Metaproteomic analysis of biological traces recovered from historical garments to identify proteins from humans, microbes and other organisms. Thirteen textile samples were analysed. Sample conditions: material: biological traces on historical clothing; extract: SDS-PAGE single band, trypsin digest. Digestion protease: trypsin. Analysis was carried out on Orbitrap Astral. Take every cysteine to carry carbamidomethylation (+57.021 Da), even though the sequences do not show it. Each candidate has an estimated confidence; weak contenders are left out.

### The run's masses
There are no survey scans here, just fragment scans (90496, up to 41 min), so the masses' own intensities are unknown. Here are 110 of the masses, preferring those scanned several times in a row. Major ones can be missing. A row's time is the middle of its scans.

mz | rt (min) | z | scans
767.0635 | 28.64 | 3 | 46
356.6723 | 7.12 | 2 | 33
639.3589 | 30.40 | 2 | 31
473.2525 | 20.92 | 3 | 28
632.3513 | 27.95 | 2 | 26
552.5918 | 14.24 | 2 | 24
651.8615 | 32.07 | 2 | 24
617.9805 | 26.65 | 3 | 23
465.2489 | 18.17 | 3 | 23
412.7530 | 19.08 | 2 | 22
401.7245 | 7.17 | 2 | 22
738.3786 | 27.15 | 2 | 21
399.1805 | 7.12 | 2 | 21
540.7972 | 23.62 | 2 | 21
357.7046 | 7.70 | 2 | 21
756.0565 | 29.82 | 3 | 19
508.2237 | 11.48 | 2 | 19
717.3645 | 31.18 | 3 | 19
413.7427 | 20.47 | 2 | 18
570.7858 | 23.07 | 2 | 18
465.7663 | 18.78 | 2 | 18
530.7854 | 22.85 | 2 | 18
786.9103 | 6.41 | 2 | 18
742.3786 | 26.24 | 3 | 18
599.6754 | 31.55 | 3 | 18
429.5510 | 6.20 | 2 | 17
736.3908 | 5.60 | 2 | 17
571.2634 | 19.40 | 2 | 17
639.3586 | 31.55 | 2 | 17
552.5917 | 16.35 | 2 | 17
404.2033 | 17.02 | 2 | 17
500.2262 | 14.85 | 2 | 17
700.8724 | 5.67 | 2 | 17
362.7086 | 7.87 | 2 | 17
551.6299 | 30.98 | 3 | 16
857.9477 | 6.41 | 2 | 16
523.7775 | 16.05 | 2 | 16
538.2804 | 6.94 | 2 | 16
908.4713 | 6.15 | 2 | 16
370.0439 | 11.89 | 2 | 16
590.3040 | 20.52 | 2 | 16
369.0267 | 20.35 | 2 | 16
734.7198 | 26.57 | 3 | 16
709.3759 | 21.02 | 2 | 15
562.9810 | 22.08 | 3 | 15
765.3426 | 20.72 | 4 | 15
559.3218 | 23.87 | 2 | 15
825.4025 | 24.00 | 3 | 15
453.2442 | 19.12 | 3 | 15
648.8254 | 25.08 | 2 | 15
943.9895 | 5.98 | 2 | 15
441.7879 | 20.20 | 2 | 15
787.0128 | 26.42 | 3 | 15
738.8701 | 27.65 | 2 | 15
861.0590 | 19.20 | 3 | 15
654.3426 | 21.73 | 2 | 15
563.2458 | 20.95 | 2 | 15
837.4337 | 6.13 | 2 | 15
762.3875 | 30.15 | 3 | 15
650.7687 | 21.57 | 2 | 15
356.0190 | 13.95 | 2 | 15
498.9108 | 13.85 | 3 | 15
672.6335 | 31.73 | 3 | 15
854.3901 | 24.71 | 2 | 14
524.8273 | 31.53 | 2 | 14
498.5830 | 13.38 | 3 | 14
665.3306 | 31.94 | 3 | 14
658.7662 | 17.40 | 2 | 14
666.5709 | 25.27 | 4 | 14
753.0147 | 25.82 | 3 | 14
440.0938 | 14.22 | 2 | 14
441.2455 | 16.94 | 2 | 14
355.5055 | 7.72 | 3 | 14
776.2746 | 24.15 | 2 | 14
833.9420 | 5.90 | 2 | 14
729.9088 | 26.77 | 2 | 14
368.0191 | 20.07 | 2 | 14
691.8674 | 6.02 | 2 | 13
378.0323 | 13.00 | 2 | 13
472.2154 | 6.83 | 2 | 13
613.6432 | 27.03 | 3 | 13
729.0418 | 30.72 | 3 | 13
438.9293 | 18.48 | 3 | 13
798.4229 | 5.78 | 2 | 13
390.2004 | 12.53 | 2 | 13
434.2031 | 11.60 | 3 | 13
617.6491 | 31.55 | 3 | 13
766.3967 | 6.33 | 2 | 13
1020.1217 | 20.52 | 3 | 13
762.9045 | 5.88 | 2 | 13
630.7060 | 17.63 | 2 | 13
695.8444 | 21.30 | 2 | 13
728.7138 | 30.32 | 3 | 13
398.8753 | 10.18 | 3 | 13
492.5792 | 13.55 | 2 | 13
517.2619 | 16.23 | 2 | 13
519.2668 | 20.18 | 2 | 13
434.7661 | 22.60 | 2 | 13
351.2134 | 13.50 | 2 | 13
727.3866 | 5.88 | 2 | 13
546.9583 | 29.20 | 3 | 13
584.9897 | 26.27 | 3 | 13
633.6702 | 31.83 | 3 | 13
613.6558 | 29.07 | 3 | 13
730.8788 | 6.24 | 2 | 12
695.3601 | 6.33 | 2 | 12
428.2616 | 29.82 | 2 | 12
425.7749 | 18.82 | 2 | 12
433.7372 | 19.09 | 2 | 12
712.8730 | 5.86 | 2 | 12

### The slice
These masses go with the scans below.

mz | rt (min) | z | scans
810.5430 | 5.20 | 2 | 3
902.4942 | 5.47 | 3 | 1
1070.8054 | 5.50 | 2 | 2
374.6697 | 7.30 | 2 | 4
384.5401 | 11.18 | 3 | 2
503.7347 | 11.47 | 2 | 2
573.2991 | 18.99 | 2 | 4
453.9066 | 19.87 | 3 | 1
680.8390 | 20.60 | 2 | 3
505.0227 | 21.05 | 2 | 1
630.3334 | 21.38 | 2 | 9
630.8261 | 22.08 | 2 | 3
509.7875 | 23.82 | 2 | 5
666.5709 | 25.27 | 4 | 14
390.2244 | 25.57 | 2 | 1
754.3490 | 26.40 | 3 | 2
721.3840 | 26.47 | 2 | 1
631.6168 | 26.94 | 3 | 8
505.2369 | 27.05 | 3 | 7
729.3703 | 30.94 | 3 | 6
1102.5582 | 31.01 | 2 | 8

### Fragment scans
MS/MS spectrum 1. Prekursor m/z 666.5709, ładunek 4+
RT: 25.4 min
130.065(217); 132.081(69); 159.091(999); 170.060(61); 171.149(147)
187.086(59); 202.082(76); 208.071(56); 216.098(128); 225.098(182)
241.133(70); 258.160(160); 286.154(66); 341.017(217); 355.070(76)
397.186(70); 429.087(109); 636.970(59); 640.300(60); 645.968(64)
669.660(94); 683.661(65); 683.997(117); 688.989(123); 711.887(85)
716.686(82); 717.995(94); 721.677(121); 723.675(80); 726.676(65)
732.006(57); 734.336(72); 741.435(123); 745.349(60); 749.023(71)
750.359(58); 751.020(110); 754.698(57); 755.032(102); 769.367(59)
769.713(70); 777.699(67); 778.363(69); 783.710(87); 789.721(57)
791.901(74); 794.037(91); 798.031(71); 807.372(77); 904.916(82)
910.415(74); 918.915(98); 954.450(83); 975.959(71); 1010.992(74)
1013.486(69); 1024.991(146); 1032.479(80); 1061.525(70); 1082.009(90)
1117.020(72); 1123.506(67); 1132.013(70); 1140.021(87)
Sequence: unidentified

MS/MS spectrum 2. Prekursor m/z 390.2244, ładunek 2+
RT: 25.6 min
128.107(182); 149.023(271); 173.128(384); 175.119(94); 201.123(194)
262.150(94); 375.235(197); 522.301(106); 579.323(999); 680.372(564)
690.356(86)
Sequence: VTGFISR
Probability: 99%
Assignments: 173.128 [a2], 175.119 [y1], 201.123 [b2], 262.150 [y2], 375.235 [y3], 522.301 [y4], 579.323 [y5], 680.372 [y6]

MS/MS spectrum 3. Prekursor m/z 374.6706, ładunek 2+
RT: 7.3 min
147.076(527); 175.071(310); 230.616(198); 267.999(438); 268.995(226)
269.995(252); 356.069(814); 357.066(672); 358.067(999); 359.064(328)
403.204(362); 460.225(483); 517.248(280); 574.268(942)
Sequence: SSGGGGGGGR
Probability: 90%
Assignments: 147.076 [a2], 175.071 [b2], 230.616 [y6²⁺], 403.204 [y5], 460.225 [y6], 517.248 [y7], 574.268 [y8]

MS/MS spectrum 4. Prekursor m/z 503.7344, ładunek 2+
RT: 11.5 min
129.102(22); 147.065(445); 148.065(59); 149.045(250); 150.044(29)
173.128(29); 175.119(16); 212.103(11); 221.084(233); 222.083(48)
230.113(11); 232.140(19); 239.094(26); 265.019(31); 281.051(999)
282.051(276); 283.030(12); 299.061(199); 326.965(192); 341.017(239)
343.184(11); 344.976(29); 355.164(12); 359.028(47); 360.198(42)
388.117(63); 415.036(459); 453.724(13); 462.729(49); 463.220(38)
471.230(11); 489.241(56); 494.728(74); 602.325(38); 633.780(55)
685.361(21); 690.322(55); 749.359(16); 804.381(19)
Sequence: QEM(+15.99)LEQGR
Probability: 90%
Assignments: 175.119 [y1], 230.113 [a2], 232.140 [y2], 360.198 [y3], 388.117 [b3-NH3], 471.230 [y4-H2O], 489.241 [y4], 494.728 [precursor-H2O²⁺], 602.325 [y5], 685.361 [y6-CH4SO], 749.359 [y6]

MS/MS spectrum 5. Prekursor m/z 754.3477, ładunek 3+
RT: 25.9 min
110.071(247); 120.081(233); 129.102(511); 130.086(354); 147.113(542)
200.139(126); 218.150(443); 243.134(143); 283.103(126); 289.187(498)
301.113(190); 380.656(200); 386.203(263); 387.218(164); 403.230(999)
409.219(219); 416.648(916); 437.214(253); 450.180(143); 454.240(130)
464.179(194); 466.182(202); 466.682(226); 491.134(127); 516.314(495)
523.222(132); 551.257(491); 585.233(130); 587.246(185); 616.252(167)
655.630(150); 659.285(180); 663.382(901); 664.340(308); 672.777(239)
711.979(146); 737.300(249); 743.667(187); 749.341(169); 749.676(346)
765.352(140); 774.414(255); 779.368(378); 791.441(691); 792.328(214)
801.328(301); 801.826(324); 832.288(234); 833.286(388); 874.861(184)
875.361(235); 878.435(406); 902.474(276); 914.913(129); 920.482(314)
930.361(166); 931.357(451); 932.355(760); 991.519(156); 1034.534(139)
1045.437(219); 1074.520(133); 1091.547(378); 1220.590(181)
Sequence: not identified

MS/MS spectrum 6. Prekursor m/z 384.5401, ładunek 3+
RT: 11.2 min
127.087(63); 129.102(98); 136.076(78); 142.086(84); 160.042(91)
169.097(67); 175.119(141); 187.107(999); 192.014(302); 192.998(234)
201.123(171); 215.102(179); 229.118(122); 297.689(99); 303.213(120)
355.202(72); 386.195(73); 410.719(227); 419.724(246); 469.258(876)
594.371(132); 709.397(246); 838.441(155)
Sequence: DVVEDYKKR
Probability: 99%
Assignments: 136.076 [imm. Y], 175.119 [y1], 187.107 [a2], 201.123 [VE-CO internal], 215.102 [b2], 229.118 [VE internal], 297.689 [y4²⁺], 303.213 [y2], 355.202 [y5²⁺], 410.719 [y6-H2O²⁺], 419.724 [y6²⁺], 469.258 [y7²⁺], 594.371 [y4], 709.397 [y5], 838.441 [y6]

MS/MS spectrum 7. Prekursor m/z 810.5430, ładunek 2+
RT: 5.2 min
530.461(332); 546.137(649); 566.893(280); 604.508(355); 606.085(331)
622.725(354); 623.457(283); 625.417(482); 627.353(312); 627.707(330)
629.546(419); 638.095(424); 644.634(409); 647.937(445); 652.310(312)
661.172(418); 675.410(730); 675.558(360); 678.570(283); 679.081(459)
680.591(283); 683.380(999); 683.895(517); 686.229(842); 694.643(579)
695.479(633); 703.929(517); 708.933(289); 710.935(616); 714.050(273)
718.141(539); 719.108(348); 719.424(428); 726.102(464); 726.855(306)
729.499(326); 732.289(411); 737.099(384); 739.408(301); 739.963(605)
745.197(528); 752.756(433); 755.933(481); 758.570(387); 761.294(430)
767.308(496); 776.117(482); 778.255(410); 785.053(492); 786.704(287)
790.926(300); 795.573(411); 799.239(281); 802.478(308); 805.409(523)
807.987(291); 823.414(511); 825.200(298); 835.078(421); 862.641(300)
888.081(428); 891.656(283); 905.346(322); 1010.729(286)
Sequence: no peptide assigned

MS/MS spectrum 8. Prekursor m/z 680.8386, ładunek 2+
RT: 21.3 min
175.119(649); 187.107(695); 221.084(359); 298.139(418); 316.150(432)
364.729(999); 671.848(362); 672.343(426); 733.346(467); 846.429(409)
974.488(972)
Sequence: DVTAGAIQSDIN(+0.98)R
Probability: 65%
Other possibilities: DVTAGAIQ(+0.98)SDINR (25%)
Same sequence; the site is what is uncertain.
Assignments (top candidate): 175.119 [y1], 187.107 [a2], 298.139 [b3-H2O], 316.150 [b3], 733.346 [y6], 846.429 [y7], 974.488 [y9]

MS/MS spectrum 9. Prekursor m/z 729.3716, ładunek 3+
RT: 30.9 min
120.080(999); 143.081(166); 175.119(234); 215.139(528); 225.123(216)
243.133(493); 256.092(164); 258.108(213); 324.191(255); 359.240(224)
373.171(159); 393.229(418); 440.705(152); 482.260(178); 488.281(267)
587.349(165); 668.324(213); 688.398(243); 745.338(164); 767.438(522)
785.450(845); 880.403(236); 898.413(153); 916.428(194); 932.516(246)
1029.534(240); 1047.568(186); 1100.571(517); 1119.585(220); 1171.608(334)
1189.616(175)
Sequence: ELVGTDATEVAAD(-18.01)FPTVEALR
Probability: 90%
Assignments: 120.080 [imm. F], 143.081 [AA internal], 175.119 [y1], 215.139 [a2], 225.123 [b2-H2O], 243.133 [b2], 324.191 [b3-H2O], 359.240 [y3], 373.171 [VGTD internal], 393.229 [y7²⁺], 482.260 [b5-H2O], 488.281 [y4], 587.349 [y5], 668.324 [b7-H2O], 688.398 [y6], 767.438 [y7-H2O], 785.450 [y7], 898.413 [b9-H2O], 916.428 [b9], 932.516 [y8], 1029.534 [y9], 1100.571 [y10], 1171.608 [y11]

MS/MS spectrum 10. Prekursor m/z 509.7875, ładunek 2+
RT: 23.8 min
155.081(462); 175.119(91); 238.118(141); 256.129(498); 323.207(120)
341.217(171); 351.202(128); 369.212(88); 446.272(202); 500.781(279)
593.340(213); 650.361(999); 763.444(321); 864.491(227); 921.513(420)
Sequence: PGTIGFATVR
Probability: 99%
Assignments: 155.081 [b2], 175.119 [y1], 238.118 [b3-H2O], 256.129 [b3], 341.217 [a4], 351.202 [b4-H2O], 369.212 [b4], 446.272 [y4], 500.781 [precursor-H2O²⁺], 593.340 [y5], 650.361 [y6], 763.444 [y7], 864.491 [y8], 921.513 [y9]

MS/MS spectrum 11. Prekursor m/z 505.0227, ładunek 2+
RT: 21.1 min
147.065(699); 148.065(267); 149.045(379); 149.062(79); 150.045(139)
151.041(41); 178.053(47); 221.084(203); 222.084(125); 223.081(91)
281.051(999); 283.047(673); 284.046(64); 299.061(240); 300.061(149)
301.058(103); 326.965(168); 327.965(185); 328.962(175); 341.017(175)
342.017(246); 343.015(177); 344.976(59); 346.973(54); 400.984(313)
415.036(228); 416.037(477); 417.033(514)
Sequence: unknown

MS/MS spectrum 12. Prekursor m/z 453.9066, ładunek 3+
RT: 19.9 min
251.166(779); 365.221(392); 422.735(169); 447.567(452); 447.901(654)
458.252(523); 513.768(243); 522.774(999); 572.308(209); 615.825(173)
Sequence: QSVEKDLAANQR with an M+1 precursor
Probability: 55%
Assignments: 447.567 [precursor-H2O³⁺], 447.901 [precursor-NH3³⁺], 458.252 [y8²⁺], 513.768 [y9-H2O²⁺], 522.774 [y9²⁺], 572.308 [b5], 615.825 [y11²⁺]

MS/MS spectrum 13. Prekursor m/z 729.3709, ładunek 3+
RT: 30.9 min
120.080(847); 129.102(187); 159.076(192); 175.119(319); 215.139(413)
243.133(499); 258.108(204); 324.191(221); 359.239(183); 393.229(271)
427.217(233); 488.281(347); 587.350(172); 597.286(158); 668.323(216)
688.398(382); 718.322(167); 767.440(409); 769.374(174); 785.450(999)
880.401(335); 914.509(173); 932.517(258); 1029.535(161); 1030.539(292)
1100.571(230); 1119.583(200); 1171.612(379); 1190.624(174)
Same precursor as scan 9 and at about the same time. Shared peaks include scan 9's y5, y6, y7, y7²⁺, y8, y9, y10 and y11.
Sequence: ELVGTDATEVAAD(-18.01)FPTVEALR
Probability: 85%
Assignments: 120.080 [imm. F], 159.076 [GT internal], 175.119 [y1], 215.139 [a2], 243.133 [b2], 324.191 [b3-H2O], 359.239 [y3], 393.229 [y7²⁺], 427.217 [PTVE internal], 488.281 [y4], 587.350 [y5], 597.286 [b6-H2O], 668.323 [b7-H2O], 688.398 [y6], 767.440 [y7-H2O], 769.374 [b8-H2O], 785.450 [y7], 914.509 [y8-H2O], 932.517 [y8], 1029.535 [y9], 1100.571 [y10], 1171.612 [y11]

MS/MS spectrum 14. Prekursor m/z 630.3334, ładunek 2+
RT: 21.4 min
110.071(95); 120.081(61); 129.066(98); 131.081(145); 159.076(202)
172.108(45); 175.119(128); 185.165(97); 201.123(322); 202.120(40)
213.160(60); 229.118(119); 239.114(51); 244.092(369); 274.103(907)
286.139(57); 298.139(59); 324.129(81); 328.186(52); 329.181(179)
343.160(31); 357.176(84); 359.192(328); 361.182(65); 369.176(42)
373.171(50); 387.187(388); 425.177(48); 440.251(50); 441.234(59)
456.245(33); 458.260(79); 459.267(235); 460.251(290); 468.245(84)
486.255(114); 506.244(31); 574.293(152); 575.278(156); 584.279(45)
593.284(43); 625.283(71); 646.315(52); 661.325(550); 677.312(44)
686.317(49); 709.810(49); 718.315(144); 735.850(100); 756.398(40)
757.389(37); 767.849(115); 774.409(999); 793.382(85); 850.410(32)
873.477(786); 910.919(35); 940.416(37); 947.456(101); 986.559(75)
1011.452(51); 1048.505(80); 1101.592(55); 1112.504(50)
Sequence: SADIVLSDANVR
Probability: 99%
Assignments: 131.081 [a2], 159.076 [b2], 175.119 [y1], 185.165 [IV-CO internal], 201.123 [LS internal], 213.160 [IV internal], 229.118 [DI internal], 274.103 [b3], 328.186 [DIV internal], 359.192 [a4], 369.176 [b4-H2O], 387.187 [b4], 458.260 [a5], 459.267 [y4], 468.245 [b5-H2O], 486.255 [b5], 574.293 [y5], 661.325 [y6], 756.398 [y7-H2O], 757.389 [y7-NH3], 774.409 [y7], 873.477 [y8], 986.559 [y9], 1101.592 [y10]

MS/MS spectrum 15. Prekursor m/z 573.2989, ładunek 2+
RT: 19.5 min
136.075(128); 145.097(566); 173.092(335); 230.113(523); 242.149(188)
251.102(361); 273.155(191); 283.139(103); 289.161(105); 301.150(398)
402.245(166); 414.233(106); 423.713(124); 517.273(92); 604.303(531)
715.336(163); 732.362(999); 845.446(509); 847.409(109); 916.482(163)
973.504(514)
Sequence: TAGAIQSDINR
Probability: 99%
Assignments: 145.097 [a2], 173.092 [b2], 230.113 [b3], 242.149 [IQ internal], 273.155 [a4], 283.139 [b4-H2O], 289.161 [y2], 301.150 [b4], 402.245 [y3], 414.233 [b5], 517.273 [y4], 604.303 [y5], 715.336 [y6-NH3], 732.362 [y6], 845.446 [y7], 916.482 [y8], 973.504 [y9]

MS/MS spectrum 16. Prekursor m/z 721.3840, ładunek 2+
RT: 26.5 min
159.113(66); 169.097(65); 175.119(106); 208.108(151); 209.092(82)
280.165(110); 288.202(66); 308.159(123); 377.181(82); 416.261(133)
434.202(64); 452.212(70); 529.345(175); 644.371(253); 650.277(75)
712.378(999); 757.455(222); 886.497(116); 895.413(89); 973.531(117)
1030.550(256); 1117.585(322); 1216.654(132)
Sequence: QPVSGSEIDLQLR
Probability: 99%
Assignments: 175.119 [y1], 208.108 [b2-H2O], 209.092 [b2-NH3], 288.202 [y2], 308.159 [b3-NH3], 416.261 [y3], 452.212 [b5-NH3], 529.345 [y4], 644.371 [y5], 712.378 [precursor-H2O²⁺], 757.455 [y6], 886.497 [y7], 895.413 [b9-H2O], 973.531 [y8], 1030.550 [y9], 1117.585 [y10], 1216.654 [y11]

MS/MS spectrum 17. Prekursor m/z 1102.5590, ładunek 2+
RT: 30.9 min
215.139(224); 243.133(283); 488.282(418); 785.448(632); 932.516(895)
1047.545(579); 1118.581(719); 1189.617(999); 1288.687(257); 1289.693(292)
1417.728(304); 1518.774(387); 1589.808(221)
Relative to scan 9, this peptide measures about 18.01 Da heavier. Recurring here: that scan's b2, y4, y7 and y8. Moved by the same mass: scan 9's y9 to 1047.545, y10 to 1118.581, y11 to 1189.617.
Sequence: ELVGTDATEVAADFPTVEALR
Probability: 99%
Assignments: 215.139 [a2], 243.133 [b2], 488.282 [y4], 785.448 [y7], 932.516 [y8], 1047.545 [y9], 1118.581 [y10], 1189.617 [y11], 1288.687 [y12], 1289.693 [y12+i], 1417.728 [y13], 1518.774 [y14], 1589.808 [y15]

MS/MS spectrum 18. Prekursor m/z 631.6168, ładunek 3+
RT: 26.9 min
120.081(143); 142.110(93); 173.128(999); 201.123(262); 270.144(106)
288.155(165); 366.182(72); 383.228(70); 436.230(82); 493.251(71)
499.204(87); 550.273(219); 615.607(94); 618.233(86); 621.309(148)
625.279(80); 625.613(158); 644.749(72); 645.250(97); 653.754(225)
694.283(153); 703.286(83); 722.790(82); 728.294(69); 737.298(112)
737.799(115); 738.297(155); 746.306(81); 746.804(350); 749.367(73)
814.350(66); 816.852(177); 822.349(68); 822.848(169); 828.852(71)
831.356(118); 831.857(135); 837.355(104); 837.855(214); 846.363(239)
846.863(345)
Sequence: unidentified

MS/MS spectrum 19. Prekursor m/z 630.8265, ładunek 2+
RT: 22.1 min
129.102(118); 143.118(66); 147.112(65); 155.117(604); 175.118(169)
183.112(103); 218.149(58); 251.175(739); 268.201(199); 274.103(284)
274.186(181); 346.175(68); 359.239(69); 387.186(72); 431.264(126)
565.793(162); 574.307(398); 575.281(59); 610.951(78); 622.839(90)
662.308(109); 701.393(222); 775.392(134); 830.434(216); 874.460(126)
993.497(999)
Against scan 14, the neutral mass is about 0.99 Da heavier. The peaks in common include scan 14's b3, b4 and y1. Moved by the same mass: scan 14's y5 to 575.281, y6 to 662.308, y7 to 775.392, y8 to 874.460.
Sequence: SADIVLSDAN(+0.98)VR
Probability: 98%
Assignments: 175.118 [y1], 274.103 [b3], 274.186 [y2], 387.186 [b4], 575.281 [y5], 662.308 [y6], 775.392 [y7], 874.460 [y8]

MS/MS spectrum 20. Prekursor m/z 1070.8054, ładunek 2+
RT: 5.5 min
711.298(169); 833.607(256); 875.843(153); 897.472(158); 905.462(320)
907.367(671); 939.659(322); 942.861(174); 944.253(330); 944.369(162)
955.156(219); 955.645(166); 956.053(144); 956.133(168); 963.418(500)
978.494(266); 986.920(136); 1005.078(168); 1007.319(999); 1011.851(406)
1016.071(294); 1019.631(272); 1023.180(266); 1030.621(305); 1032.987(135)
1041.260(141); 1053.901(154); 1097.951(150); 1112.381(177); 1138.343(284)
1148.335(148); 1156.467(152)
Sequence: no peptide assigned

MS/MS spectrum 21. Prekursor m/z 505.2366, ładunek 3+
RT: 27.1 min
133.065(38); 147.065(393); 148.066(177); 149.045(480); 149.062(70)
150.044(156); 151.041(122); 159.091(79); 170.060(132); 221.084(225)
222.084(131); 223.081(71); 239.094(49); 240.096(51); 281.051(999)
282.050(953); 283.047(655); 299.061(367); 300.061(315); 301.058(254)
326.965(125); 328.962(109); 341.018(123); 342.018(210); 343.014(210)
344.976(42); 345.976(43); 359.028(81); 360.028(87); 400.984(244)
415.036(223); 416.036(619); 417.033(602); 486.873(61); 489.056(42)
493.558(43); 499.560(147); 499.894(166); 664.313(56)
Sequence: not identified

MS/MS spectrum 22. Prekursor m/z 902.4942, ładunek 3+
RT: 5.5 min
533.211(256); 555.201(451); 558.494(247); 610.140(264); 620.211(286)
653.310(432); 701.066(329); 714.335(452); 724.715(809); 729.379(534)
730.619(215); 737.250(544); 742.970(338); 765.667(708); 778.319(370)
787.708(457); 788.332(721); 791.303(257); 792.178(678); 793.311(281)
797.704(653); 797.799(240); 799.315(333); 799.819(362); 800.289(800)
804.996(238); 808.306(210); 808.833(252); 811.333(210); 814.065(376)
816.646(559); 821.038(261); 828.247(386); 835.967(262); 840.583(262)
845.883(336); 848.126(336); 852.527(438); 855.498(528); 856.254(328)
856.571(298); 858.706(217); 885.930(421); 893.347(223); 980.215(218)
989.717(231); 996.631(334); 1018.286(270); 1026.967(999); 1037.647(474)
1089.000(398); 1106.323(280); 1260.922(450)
Sequence: not identified

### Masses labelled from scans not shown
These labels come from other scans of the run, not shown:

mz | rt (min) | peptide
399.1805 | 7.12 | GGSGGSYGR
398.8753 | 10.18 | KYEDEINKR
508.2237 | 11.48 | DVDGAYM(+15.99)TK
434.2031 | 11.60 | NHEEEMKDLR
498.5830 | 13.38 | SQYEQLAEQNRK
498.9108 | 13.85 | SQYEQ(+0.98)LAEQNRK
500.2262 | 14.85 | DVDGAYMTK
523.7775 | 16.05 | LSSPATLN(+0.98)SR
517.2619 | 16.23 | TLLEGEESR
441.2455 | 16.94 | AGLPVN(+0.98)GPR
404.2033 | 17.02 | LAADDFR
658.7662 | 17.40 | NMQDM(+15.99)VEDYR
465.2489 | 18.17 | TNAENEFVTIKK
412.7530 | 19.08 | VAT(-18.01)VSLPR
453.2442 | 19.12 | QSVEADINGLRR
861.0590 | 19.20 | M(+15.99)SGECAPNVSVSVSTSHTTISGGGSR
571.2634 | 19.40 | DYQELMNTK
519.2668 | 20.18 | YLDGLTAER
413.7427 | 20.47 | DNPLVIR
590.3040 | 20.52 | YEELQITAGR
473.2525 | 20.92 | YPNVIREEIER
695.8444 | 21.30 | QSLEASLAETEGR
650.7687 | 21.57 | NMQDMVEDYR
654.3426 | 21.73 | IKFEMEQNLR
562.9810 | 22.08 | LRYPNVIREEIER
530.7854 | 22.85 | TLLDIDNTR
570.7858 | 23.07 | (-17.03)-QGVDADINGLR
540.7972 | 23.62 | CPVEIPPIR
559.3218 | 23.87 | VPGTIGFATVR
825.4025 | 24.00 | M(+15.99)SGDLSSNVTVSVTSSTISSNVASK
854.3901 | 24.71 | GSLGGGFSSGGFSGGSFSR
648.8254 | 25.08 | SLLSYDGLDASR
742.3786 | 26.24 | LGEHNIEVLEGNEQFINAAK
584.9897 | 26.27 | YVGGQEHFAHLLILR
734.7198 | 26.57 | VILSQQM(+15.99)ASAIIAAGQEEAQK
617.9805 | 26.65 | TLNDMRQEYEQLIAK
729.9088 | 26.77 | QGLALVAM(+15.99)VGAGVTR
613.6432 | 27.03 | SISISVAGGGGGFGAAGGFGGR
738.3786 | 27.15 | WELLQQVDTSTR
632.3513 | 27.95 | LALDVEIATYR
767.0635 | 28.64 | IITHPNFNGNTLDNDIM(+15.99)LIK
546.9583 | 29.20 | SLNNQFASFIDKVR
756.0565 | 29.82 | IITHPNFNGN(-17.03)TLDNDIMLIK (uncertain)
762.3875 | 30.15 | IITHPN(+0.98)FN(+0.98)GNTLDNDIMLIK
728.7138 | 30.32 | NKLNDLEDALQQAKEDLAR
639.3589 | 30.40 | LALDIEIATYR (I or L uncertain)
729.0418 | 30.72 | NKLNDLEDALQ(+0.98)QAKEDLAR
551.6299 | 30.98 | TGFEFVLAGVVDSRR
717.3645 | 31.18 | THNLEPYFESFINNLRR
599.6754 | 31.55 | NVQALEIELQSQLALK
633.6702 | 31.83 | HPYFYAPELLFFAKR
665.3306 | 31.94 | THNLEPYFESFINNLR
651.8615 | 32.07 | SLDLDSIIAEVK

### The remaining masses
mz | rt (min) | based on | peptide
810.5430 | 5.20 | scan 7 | unassigned
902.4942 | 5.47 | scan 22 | unassigned
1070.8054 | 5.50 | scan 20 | unassigned
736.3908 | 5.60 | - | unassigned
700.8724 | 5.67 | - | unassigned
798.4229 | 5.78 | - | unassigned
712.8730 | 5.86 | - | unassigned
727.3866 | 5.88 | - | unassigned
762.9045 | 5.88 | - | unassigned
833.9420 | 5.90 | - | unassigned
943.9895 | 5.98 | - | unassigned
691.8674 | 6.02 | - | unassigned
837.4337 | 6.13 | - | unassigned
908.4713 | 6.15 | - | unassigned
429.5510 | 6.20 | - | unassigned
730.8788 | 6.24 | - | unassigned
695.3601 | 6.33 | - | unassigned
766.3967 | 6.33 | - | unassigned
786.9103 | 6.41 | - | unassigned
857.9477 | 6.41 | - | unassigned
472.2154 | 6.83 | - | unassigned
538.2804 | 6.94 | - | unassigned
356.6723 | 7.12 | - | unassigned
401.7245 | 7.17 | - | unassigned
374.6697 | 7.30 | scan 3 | SSGGGGGGGR
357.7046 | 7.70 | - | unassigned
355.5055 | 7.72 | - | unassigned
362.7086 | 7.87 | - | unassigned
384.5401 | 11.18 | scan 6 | DVVEDYKKR
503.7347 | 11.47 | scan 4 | QEM(+15.99)LEQGR
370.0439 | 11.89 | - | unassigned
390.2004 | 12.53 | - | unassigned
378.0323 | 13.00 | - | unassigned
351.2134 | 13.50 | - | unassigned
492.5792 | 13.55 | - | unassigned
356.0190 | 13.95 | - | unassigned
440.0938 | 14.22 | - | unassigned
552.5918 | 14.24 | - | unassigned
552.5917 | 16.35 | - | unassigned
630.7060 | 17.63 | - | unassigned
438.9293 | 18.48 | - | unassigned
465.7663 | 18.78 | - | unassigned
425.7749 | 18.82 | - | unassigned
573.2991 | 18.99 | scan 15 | TAGAIQSDINR
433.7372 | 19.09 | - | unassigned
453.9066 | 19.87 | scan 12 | QSVEKDLAANQR with an M+1 precursor (uncertain)
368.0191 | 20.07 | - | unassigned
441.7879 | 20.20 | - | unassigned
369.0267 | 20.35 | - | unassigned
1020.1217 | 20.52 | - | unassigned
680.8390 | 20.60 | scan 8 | DVTAGAIQSDIN(+0.98)R (site uncertain)
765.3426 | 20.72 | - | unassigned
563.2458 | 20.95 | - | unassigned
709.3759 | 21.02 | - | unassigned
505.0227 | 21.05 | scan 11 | unassigned
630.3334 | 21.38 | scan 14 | SADIVLSDANVR
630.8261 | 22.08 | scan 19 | SADIVLSDAN(+0.98)VR
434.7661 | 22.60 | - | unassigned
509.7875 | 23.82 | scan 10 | PGTIGFATVR
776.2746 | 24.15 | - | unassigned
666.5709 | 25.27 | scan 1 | unassigned
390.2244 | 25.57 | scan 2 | VTGFISR
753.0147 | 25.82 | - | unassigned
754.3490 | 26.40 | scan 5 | unassigned
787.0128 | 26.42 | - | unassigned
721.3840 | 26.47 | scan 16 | QPVSGSEIDLQLR
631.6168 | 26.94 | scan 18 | unassigned
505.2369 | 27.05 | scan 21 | unassigned
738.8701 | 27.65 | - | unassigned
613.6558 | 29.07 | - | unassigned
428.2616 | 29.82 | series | probably a PEG-type polymer or detergent, in a series with steps of C2H4O
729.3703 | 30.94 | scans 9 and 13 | ELVGTDATEVAAD(-18.01)FPTVEALR
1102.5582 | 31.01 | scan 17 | ELVGTDATEVAADFPTVEALR
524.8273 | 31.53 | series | probably a PEG-type polymer or detergent, in a series with steps of C2H4O
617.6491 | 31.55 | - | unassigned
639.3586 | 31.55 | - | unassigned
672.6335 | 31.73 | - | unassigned